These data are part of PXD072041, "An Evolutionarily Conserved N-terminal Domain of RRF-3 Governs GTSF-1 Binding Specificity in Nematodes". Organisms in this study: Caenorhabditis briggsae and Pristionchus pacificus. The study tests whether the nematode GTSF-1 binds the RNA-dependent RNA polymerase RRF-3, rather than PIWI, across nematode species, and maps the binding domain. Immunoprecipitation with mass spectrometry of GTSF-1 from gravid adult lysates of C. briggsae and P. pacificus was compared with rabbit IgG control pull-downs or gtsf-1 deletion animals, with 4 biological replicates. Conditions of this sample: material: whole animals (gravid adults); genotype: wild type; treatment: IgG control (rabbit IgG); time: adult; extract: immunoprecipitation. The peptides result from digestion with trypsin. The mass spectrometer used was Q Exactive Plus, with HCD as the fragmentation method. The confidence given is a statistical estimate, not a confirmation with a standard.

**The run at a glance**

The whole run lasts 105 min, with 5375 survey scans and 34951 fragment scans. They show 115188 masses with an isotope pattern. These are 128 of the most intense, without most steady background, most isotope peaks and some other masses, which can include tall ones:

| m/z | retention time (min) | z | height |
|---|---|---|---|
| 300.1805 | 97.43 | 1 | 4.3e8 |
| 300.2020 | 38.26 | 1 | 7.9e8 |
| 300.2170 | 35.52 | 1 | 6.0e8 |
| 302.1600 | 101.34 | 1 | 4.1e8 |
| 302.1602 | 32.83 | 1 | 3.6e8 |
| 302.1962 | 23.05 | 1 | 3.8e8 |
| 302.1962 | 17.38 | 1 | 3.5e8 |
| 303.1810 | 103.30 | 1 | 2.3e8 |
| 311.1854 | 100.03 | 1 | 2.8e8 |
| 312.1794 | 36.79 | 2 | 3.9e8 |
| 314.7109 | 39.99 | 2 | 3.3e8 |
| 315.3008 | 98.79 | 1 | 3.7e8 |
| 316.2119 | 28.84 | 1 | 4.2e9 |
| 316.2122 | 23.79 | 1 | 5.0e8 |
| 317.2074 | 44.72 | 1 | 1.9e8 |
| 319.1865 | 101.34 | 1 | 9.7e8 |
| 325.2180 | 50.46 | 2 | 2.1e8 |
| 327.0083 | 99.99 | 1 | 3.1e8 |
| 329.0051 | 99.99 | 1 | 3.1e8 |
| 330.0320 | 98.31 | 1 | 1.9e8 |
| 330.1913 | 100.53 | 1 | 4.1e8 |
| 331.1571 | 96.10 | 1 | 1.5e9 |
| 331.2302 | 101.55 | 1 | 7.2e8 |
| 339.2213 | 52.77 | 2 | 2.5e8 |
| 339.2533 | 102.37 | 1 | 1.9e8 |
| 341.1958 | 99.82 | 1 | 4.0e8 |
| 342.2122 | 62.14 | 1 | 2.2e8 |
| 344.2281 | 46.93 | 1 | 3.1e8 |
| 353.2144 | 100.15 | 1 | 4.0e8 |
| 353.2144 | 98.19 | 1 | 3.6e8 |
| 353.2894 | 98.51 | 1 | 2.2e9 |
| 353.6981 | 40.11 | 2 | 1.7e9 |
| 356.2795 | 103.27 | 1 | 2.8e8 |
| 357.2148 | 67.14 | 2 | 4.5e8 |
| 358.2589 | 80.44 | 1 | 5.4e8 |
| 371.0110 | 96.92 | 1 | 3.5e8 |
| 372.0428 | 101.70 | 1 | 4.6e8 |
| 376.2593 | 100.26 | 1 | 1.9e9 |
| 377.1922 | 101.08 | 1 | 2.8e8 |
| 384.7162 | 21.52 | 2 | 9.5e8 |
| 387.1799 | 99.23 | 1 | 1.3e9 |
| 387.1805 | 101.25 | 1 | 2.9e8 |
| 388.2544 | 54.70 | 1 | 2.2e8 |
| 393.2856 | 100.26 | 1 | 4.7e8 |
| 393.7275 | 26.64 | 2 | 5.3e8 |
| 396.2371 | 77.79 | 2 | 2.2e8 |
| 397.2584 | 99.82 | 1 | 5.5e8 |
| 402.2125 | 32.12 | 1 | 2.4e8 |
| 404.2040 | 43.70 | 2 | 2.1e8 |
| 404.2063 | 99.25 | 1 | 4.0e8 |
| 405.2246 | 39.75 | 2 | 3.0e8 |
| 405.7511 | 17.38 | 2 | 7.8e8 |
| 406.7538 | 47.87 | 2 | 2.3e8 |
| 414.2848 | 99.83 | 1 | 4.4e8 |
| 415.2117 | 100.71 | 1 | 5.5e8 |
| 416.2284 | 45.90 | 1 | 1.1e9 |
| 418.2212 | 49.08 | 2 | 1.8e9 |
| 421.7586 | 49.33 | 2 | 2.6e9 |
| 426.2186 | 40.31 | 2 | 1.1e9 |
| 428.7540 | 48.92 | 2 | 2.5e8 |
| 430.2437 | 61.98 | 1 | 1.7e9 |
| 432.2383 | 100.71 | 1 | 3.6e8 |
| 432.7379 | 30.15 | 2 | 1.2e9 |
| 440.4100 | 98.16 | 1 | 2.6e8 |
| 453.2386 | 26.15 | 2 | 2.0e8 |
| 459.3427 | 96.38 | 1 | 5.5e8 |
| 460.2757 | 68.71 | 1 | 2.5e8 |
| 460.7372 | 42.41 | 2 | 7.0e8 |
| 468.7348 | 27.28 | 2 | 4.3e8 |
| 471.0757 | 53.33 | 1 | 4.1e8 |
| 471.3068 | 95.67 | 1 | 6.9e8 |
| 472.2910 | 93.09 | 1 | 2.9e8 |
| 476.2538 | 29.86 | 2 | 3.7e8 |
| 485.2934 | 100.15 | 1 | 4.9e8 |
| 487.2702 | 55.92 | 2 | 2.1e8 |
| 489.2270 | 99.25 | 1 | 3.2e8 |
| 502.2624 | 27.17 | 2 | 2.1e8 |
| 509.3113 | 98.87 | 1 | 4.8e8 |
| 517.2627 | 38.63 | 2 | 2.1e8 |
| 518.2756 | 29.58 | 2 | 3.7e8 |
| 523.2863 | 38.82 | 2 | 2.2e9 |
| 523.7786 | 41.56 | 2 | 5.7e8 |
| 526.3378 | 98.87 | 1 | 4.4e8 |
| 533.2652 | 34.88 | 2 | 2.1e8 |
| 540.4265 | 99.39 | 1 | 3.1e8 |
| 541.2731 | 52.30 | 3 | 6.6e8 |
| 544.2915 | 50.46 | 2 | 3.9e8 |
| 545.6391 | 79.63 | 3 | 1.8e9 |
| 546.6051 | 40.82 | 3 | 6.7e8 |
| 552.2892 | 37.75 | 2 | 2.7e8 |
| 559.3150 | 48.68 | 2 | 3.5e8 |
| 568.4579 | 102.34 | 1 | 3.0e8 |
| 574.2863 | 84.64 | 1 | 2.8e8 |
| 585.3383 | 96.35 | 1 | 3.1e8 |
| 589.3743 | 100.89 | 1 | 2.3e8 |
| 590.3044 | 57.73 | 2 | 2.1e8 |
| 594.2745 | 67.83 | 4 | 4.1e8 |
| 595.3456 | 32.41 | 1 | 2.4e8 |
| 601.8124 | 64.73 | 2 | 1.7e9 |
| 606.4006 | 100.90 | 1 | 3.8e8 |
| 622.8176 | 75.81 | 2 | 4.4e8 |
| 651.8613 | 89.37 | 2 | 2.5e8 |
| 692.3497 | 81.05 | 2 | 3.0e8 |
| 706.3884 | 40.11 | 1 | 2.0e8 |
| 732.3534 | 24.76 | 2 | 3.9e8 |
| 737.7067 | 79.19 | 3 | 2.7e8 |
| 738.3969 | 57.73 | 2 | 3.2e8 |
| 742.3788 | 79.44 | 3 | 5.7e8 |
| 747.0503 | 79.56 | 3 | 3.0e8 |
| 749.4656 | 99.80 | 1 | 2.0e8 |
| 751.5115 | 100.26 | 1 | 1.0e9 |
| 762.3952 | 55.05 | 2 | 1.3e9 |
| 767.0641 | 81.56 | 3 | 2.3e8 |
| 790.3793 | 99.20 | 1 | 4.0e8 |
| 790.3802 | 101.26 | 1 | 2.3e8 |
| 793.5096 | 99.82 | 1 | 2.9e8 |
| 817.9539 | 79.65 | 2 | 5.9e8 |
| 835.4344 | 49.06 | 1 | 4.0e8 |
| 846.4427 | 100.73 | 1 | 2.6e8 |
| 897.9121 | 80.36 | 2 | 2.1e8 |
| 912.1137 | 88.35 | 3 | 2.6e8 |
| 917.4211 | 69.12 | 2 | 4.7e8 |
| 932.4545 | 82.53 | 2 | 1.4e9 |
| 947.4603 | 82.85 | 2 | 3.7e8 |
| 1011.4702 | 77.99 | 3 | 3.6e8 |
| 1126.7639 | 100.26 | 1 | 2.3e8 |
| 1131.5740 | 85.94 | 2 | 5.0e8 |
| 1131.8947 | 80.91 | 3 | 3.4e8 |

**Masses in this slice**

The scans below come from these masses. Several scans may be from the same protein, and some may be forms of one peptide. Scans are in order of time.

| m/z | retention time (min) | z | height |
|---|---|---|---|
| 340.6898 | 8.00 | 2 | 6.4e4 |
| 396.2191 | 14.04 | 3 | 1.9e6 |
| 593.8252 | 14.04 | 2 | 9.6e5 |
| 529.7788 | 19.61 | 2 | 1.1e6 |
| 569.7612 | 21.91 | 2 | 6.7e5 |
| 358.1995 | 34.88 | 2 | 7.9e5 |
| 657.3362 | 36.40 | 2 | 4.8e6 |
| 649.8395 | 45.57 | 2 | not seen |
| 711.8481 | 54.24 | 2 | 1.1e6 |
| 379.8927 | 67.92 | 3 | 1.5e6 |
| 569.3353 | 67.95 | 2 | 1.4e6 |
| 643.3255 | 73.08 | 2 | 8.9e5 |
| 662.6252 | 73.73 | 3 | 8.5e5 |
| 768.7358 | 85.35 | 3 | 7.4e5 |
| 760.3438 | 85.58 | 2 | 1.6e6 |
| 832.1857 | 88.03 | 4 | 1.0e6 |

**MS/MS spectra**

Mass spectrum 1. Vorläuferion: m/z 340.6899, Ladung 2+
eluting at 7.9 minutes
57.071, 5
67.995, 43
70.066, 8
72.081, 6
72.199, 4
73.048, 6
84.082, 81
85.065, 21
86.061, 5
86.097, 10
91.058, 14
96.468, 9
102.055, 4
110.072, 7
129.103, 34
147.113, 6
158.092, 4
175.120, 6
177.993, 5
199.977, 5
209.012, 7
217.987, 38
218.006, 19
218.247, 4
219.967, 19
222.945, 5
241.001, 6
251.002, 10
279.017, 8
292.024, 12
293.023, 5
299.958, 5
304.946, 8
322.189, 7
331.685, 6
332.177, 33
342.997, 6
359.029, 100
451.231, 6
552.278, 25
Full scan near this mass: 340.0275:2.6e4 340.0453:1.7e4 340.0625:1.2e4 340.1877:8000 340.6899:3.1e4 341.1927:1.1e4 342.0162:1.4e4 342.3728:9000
Assignment: no reliable match

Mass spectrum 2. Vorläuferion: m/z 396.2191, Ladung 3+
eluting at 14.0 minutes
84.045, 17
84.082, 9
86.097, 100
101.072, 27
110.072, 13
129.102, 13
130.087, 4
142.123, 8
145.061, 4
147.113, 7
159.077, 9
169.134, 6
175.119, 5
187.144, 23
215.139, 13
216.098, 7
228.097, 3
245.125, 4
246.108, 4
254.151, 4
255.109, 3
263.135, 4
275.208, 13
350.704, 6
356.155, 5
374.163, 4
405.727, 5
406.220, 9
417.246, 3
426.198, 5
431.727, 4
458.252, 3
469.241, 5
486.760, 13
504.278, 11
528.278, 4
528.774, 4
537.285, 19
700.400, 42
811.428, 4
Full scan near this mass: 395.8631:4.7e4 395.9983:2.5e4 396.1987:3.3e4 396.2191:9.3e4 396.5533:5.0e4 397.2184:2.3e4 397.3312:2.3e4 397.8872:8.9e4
Assignment: ITGSQPVNDKK 99%
Interpreted peaks: 147.113 [y1+]; 275.208 [y2+]; 504.278 [y4+]; 700.400 [y6+]; 350.704 [y6++]; 458.252 [y8++]; 486.760 [y9++]; 537.285 [y10++]; 215.139 [b2+]; 129.102 [y1-H2O+]; 130.087 [y1-NH3+]; 811.428 [y7-NH3+]; 405.727 [y7-H2O++]; 406.220 [y7-NH3++]; 528.278 [y10-H2O++]; 528.774 [y10-NH3++]; 254.151 [b3-H2O+]; 469.241 [b5-H2O+]; 187.144 [a2+]; 145.061 [GS internal]; 159.077 [TG internal]; 216.098 [SQ internal]; 228.097 [TGS-H2O internal]; 246.108 [TGS internal]; 426.198 [PVND internal]; 84.045 [imm. Q-NH3]; 84.082 [imm. K-NH3]; 86.097 [imm. L/I]; 101.072 [imm. Q]

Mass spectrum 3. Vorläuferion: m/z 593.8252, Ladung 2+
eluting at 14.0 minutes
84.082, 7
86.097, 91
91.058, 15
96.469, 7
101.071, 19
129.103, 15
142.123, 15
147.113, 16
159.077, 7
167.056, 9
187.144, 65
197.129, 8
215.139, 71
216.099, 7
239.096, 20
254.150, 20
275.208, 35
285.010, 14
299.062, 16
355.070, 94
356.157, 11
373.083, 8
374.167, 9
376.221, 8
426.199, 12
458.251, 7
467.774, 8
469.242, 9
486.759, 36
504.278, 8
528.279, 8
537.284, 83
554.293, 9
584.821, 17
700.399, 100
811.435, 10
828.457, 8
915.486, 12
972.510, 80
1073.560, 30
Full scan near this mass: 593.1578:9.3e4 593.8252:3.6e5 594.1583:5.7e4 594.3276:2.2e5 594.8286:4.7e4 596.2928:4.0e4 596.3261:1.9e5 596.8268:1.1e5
Same neutral mass as scan 2, at another charge and at about the same time. Shared peaks include scan 2's b2+, y1+, y2+, y4+, y6+, y8++, y9++ and y10++.
Assignment: ITGSQPVNDKK 99%
Interpreted peaks: 147.113 [y1+]; 275.208 [y2+]; 504.278 [y4+]; 700.399 [y6+]; 828.457 [y7+]; 915.486 [y8+]; 458.251 [y8++]; 972.510 [y9+]; 486.759 [y9++]; 1073.560 [y10+]; 537.284 [y10++]; 215.139 [b2+]; 129.103 [y1-H2O+]; 811.435 [y7-NH3+]; 528.279 [y10-H2O++]; 197.129 [b2-H2O+]; 254.150 [b3-H2O+]; 469.242 [b5-H2O+]; 187.144 [a2+]; 584.821 [prec-H2O++]; 159.077 [TG internal]; 216.099 [SQ internal]; 374.167 [TGSQ internal]; 426.199 [PVND internal]; 554.293 [PVNDK internal]; 84.082 [imm. K-NH3]; 86.097 [imm. L/I]; 101.071 [imm. Q]

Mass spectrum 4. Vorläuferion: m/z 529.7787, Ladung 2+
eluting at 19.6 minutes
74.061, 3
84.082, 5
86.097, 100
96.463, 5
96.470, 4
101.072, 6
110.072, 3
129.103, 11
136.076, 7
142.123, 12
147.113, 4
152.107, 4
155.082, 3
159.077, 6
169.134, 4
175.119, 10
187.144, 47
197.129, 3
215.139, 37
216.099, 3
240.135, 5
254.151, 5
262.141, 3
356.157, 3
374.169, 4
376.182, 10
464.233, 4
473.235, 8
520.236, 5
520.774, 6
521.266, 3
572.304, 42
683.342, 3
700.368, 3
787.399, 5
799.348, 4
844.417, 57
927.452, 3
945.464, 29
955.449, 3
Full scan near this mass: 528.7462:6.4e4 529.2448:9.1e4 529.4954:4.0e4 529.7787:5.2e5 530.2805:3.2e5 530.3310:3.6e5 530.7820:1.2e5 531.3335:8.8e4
Compared with scan 2, this peptide measures about 128.09 Da lighter. The peaks in common include scan 2's b2+ and y1+. Shifted by that mass, divided by the ion's charge: scan 2's y4+ to 376.182 (y3+ here), y6+ to 572.304 (y5+ here), y10++ to 473.235 (y9++ here).
Assignment: ITGSQPVNDK 99%
Interpreted peaks: 147.113 [y1+]; 262.141 [y2+]; 376.182 [y3+]; 572.304 [y5+]; 700.368 [y6+]; 787.399 [y7+]; 844.417 [y8+]; 945.464 [y9+]; 473.235 [y9++]; 215.139 [b2+]; 129.103 [y1-H2O+]; 683.342 [y6-NH3+]; 927.452 [y9-H2O+]; 464.233 [y9-H2O++]; 197.129 [b2-H2O+]; 254.151 [b3-H2O+]; 187.144 [a2+]; 520.774 [prec-H2O++]; 521.266 [prec-NH3++]; 159.077 [TG internal]; 216.099 [SQ internal]; 374.169 [TGSQ internal]; 74.061 [imm. T]; 84.082 [imm. K-NH3]; 86.097 [imm. L/I]; 101.072 [imm. Q]

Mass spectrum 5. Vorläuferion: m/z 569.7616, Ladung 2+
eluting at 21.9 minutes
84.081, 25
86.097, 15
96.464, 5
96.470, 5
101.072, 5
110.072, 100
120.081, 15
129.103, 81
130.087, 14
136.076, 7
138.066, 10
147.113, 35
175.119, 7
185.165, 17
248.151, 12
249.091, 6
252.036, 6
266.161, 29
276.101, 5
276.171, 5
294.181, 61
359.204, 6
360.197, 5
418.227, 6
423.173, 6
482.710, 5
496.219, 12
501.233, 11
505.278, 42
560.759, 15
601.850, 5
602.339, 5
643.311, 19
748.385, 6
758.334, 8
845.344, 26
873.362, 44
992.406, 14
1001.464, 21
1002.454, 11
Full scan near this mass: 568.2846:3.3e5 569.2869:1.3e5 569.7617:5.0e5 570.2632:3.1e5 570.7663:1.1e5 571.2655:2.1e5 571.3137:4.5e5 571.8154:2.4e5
Assignment: no confident match

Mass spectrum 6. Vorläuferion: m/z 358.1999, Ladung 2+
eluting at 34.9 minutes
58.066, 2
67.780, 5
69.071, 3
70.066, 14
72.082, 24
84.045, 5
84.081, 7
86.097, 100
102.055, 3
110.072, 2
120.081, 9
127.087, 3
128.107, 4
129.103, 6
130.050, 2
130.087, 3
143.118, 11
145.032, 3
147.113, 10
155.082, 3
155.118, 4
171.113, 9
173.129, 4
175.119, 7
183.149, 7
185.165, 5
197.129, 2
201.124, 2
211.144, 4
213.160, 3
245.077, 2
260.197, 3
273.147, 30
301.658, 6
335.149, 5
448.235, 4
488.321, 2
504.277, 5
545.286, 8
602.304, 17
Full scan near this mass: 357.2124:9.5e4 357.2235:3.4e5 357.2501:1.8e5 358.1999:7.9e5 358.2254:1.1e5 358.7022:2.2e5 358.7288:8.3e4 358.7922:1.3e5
Assignment: no peptide assigned

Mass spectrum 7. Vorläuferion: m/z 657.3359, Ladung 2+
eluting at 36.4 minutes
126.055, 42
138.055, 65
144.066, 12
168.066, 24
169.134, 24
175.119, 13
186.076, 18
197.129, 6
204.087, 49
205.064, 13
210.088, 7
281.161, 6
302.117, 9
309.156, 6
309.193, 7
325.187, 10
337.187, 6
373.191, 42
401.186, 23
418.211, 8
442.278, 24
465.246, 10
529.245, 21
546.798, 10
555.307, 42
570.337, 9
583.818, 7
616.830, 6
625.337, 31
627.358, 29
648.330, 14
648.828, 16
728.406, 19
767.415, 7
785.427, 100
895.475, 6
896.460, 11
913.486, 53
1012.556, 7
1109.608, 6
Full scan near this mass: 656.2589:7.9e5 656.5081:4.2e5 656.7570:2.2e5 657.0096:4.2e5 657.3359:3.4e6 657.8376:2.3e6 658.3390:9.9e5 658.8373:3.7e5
Assignment: M(+15.99)GPVQGTGGAPAVR 99%
Interpreted peaks: 175.119 [y1+]; 442.278 [y4+]; 570.337 [y6+]; 627.358 [y7+]; 728.406 [y8+]; 785.427 [y9+]; 913.486 [y10+]; 1012.556 [y11+]; 1109.608 [y12+]; 555.307 [y12++]; 583.818 [y13++]; 205.064 [b2+]; 302.117 [b3+]; 401.186 [b4+]; 529.245 [b5+]; 767.415 [y9-H2O+]; 895.475 [y10-H2O+]; 896.460 [y10-NH3+]; 546.798 [y12-NH3++]; 337.187 [b4-CH4SO+]; 465.246 [b5-CH4SO+]; 373.191 [a4+]; 625.337 [prec-CH4SO++]; 648.330 [prec-H2O++]; 648.828 [prec-NH3++]; 169.134 [PV-CO internal]; 197.129 [PV internal]; 325.187 [PVQ internal]

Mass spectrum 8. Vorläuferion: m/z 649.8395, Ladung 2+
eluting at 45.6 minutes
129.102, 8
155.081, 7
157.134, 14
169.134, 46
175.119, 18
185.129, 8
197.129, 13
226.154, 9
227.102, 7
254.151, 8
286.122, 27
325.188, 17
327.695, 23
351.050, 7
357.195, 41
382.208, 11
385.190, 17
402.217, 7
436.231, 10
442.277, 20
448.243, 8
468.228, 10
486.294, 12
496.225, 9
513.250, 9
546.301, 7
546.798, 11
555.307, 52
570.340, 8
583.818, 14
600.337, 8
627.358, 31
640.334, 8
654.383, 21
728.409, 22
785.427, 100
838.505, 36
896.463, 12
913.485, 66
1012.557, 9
Assignment: MGPVQGTGGAPAVR as its M+1 isotope 99%
Interpreted peaks: 175.119 [y1+]; 442.277 [y4+]; 570.340 [y6+]; 627.358 [y7+]; 728.409 [y8+]; 785.427 [y9+]; 913.485 [y10+]; 1012.557 [y11+]; 555.307 [y12++]; 583.818 [y13++]; 286.122 [b3+]; 385.190 [b4+]; 513.250 [b5+]; 896.463 [y10-NH3+]; 448.243 [y10-H2O++]; 546.301 [y12-H2O++]; 546.798 [y12-NH3++]; 496.225 [b5-NH3+]; 357.195 [a4+]; 640.334 [prec-H2O++]; 155.081 [GP internal]; 169.134 [PV-CO internal]; 197.129 [PV internal]; 254.151 [GPV internal]; 325.188 [PVQ internal]; 382.208 [GPVQ internal]

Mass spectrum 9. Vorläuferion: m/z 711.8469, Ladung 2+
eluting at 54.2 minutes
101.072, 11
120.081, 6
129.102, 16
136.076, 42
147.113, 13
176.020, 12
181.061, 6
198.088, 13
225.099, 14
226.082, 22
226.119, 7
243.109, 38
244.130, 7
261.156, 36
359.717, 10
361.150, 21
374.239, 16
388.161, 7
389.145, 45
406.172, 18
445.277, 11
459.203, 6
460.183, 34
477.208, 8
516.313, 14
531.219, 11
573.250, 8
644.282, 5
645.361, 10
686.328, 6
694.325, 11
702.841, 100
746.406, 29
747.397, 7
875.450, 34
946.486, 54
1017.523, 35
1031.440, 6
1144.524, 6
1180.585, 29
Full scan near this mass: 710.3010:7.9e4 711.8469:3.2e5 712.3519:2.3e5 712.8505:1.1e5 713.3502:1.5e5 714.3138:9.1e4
Assignment: QNYAAETEAAINK 99%
Interpreted peaks: 147.113 [y1+]; 261.156 [y2+]; 374.239 [y3+]; 445.277 [y4+]; 516.313 [y5+]; 645.361 [y6+]; 746.406 [y7+]; 875.450 [y8+]; 946.486 [y9+]; 1017.523 [y10+]; 1180.585 [y11+]; 243.109 [b2+]; 406.172 [b3+]; 477.208 [b4+]; 129.102 [y1-H2O+]; 244.130 [y2-NH3+]; 225.099 [b2-H2O+]; 226.082 [b2-NH3+]; 388.161 [b3-H2O+]; 389.145 [b3-NH3+]; 459.203 [b4-H2O+]; 460.183 [b4-NH3+]; 531.219 [b5-NH3+]; 1031.440 [b10-H2O+]; 1144.524 [b11-H2O+]; 101.072 [a1+]; 702.841 [prec-H2O++]; 136.076 [imm. Y]

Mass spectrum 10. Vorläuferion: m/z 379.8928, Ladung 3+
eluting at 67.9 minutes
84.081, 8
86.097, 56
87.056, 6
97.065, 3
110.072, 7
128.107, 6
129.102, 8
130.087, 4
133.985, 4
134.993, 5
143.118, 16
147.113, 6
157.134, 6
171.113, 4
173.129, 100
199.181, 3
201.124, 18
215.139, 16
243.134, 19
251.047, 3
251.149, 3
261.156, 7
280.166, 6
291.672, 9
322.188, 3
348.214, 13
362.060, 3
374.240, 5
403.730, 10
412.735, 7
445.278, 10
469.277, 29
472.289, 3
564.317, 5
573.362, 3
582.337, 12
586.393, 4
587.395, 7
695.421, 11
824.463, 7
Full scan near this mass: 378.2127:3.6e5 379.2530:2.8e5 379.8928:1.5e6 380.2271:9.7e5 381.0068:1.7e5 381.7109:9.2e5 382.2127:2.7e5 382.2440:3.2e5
Assignment: SLLELHAIGGK 99%
Interpreted peaks: 147.113 [y1+]; 261.156 [y3+]; 374.240 [y4+]; 445.278 [y5+]; 582.337 [y6+]; 291.672 [y6++]; 695.421 [y7+]; 348.214 [y7++]; 824.463 [y8+]; 412.735 [y8++]; 469.277 [y9++]; 201.124 [b2+]; 129.102 [y1-H2O+]; 130.087 [y1-NH3+]; 403.730 [y8-H2O++]; 173.129 [a2+]; 143.118 [IG-CO internal]; 171.113 [IG internal]; 215.139 [LE-CO internal]; 243.134 [LE internal]; 251.149 [LH internal]; 322.188 [LHA internal]; 84.081 [imm. K-NH3]; 86.097 [imm. L/I]; 110.072 [imm. H]

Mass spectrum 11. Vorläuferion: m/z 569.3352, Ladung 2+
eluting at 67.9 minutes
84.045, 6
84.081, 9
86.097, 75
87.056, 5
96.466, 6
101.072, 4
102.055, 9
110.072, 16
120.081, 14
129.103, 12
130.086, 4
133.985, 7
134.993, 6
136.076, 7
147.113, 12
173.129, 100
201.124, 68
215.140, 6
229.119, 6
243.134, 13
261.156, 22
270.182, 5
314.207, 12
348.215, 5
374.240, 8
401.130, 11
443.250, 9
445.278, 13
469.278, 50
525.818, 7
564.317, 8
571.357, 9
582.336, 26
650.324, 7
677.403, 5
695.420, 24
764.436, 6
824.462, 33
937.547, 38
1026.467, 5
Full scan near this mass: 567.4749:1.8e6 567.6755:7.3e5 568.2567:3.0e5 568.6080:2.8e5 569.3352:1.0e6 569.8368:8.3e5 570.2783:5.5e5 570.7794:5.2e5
The same neutral mass as scan 10, at another charge and at about the same time. Shared peaks include scan 10's y3+, y4+, y5+, y6+, y7+, y7++, y8+ and y9++.
Assignment: SLLELHAIGGK 99%
Interpreted peaks: 147.113 [y1+]; 261.156 [y3+]; 374.240 [y4+]; 445.278 [y5+]; 582.336 [y6+]; 695.420 [y7+]; 348.215 [y7++]; 824.462 [y8+]; 937.547 [y9+]; 469.278 [y9++]; 525.818 [y10++]; 201.124 [b2+]; 314.207 [b3+]; 443.250 [b4+]; 764.436 [b7+]; 129.103 [y1-H2O+]; 130.086 [y1-NH3+]; 173.129 [a2+]; 215.140 [LE-CO internal]; 243.134 [LE internal]; 84.045 [imm. E-H2O]; 84.081 [imm. K-NH3]; 86.097 [imm. L/I]; 102.055 [imm. E]; 110.072 [imm. H]

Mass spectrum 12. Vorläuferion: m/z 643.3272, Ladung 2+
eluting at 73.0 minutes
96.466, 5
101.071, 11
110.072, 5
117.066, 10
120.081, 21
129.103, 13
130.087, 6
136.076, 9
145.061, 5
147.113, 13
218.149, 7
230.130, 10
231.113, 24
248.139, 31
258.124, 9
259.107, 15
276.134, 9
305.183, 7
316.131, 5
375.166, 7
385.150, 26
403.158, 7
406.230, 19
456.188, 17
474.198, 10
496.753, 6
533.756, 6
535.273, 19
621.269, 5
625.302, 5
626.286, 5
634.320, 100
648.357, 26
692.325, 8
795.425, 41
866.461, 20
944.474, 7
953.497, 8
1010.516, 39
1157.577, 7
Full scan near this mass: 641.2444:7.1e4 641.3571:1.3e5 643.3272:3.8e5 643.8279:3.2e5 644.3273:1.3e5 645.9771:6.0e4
Assignment: QFGSAFLETSAK 99%
Interpreted peaks: 147.113 [y1+]; 218.149 [y2+]; 305.183 [y3+]; 406.230 [y4+]; 535.273 [y5+]; 648.357 [y6+]; 795.425 [y7+]; 866.461 [y8+]; 953.497 [y9+]; 1010.516 [y10+]; 1157.577 [y11+]; 276.134 [b2+]; 129.103 [y1-H2O+]; 130.087 [y1-NH3+]; 496.753 [y10-H2O++]; 258.124 [b2-H2O+]; 259.107 [b2-NH3+]; 316.131 [b3-NH3+]; 403.158 [b4-NH3+]; 474.198 [b5-NH3+]; 621.269 [b6-NH3+]; 101.071 [a1+]; 248.139 [a2+]; 634.320 [prec-H2O++]; 117.066 [GS-CO internal]; 145.061 [GS internal]; 120.081 [imm. F]

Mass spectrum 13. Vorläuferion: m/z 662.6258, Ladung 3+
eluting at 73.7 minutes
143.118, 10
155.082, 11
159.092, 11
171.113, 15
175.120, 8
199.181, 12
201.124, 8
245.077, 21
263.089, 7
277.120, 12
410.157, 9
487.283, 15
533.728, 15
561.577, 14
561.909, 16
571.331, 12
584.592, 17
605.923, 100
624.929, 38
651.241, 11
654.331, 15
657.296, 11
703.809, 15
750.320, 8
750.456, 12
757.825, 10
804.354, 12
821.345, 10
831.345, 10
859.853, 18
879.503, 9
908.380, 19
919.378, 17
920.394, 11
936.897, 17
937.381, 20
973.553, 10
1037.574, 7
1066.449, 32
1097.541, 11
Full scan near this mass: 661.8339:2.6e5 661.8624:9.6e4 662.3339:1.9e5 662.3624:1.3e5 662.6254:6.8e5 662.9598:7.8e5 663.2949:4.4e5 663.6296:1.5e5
Assignment: LGPGM(+15.99)GEYVFDKEHFED 99%
Interpreted peaks: 263.089 [y2+]; 410.157 [y3+]; 804.354 [y6+]; 919.378 [y7+]; 1066.449 [y8+]; 533.728 [y8++]; 757.825 [y12++]; 831.345 [y13++]; 859.853 [y14++]; 908.380 [y15++]; 605.923 [y15+++]; 936.897 [y16++]; 624.929 [y16+++]; 171.113 [b2+]; 821.345 [b8+]; 245.077 [y2-H2O+]; 143.118 [a2+]; 651.241 [PGM(+15.99)GEY internal]

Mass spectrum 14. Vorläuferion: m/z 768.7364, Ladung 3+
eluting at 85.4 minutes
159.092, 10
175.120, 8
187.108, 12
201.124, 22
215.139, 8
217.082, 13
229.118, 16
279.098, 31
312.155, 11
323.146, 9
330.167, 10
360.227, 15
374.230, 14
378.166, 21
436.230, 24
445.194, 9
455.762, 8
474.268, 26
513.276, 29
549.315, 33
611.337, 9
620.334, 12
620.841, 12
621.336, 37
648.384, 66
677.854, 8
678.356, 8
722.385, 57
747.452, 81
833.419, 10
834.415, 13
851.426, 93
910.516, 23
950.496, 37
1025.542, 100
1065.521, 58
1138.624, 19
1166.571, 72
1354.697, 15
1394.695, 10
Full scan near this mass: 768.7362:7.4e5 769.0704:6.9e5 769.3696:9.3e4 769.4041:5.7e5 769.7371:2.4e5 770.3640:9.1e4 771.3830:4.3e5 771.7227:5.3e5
Assignment: GAHGIIVVYDITDVETFNNVK 99%
Interpreted peaks: 360.227 [y3+]; 474.268 [y4+]; 621.336 [y5+]; 722.385 [y6+]; 851.426 [y7+]; 950.496 [y8+]; 1065.521 [y9+]; 1166.571 [y10+]; 323.146 [b4+]; 436.230 [b5+]; 549.315 [b6+]; 648.384 [b7+]; 747.452 [b8+]; 374.230 [b8++]; 910.516 [b9+]; 455.762 [b9++]; 1025.542 [b10+]; 513.276 [b10++]; 1138.624 [b11+]; 1354.697 [b13+]; 677.854 [b13++]; 833.419 [y7-H2O+]; 611.337 [b12-H2O++]; 201.124 [DI-CO internal]; 215.139 [IT internal]; 217.082 [TD internal]; 229.118 [DI internal]; 279.098 [YD internal]; 312.155 [DIT-H2O internal]; 330.167 [DIT internal]; 378.166 [VYD internal]; 445.194 [DITD internal]; 678.356 [b13++ isotope]

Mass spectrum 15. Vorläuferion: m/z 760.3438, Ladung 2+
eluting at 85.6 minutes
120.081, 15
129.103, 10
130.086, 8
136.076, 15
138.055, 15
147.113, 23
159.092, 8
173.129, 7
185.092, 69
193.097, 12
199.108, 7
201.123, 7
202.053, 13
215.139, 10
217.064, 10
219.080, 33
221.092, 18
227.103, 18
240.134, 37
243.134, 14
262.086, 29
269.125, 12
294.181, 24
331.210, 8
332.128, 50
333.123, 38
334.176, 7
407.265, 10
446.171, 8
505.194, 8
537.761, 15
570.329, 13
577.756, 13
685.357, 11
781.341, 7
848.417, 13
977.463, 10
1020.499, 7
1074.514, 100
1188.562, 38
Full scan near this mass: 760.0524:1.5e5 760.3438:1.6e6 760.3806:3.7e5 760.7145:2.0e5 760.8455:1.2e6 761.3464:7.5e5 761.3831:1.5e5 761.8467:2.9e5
Assignment: (+42.01)-AAM(+15.99)NPEYDYLFK 99%
Interpreted peaks: 147.113 [y1+]; 294.181 [y2+]; 407.265 [y3+]; 570.329 [y4+]; 685.357 [y5+]; 848.417 [y6+]; 977.463 [y7+]; 1074.514 [y8+]; 537.761 [y8++]; 1188.562 [y9+]; 185.092 [b2+]; 332.128 [b3+]; 446.171 [b4+]; 129.103 [y1-H2O+]; 130.086 [y1-NH3+]; 199.108 [PE-CO internal]; 219.080 [AM(+15.99) internal]; 227.103 [PE internal]; 262.086 [M(+15.99)N internal]; 333.123 [AM(+15.99)N internal]; 505.194 [PEYD internal]; 781.341 [PEYDYL internal]; 120.081 [imm. F]; 136.076 [imm. Y]

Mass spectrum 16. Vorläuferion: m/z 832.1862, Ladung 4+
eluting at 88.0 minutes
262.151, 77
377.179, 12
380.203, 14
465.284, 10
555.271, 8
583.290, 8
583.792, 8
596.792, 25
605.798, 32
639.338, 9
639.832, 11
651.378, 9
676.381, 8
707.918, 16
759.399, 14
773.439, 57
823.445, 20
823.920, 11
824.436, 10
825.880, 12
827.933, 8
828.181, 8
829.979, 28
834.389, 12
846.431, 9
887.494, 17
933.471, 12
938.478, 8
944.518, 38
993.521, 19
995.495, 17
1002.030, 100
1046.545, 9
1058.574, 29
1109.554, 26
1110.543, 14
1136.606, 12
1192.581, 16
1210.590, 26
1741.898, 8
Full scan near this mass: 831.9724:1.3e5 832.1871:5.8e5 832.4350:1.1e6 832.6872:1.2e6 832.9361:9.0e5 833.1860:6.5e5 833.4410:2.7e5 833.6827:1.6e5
Assignment: unassigned

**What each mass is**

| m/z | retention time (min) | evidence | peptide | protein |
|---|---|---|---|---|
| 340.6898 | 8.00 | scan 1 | not assigned | - |
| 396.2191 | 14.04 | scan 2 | ITGSQPVNDKK | Rab-1 (A0A454XYU9) |
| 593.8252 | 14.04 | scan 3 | ITGSQPVNDKK | Rab-1 (A0A454XYU9) |
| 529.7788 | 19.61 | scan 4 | ITGSQPVNDK | Rab-1 (A0A454XYU9) |
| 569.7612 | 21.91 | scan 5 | not assigned | - |
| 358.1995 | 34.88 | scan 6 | not assigned | - |
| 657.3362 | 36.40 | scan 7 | M(+15.99)GPVQGTGGAPAVR | Rab-1 (A0A454XYU9) |
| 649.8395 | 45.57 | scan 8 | MGPVQGTGGAPAVR as its M+1 isotope | Rab-1 (A0A454XYU9) |
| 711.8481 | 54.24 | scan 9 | QNYAAETEAAINK | Ferritin (A0A2A6BMU2) |
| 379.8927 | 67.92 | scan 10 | SLLELHAIGGK | Ferritin (A0A2A6BMU2) |
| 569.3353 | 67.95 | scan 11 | SLLELHAIGGK | Ferritin (A0A2A6BMU2) |
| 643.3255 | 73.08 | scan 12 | QFGSAFLETSAK | a variant or close relative of Rab-1 (A0A454XYU9) |
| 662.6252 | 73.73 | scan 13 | LGPGM(+15.99)GEYVFDKEHFED | Ferritin (A0A2A6BMU2) |
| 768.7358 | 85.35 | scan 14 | GAHGIIVVYDITDVETFNNVK | Rab-1 (A0A454XYU9) |
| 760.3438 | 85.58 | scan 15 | (+42.01)-AAM(+15.99)NPEYDYLFK | Rab-1 (A0A454XYU9) |
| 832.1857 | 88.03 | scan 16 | not assigned | - |

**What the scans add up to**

- Scans 2, 3, 4, 7, 8, 12, 14 and 15: 6 peptides of Rab-1 (WBGene00090094, A0A454XYU9, Pristionchus pacificus) or of its close relatives.
- Scans 9, 10, 11 and 13: 3 peptides of Ferritin (WBGene00117379, A0A2A6BMU2, Pristionchus pacificus). These scans cover residues 15-27, 118-128 and 163-179 of its 179 residues.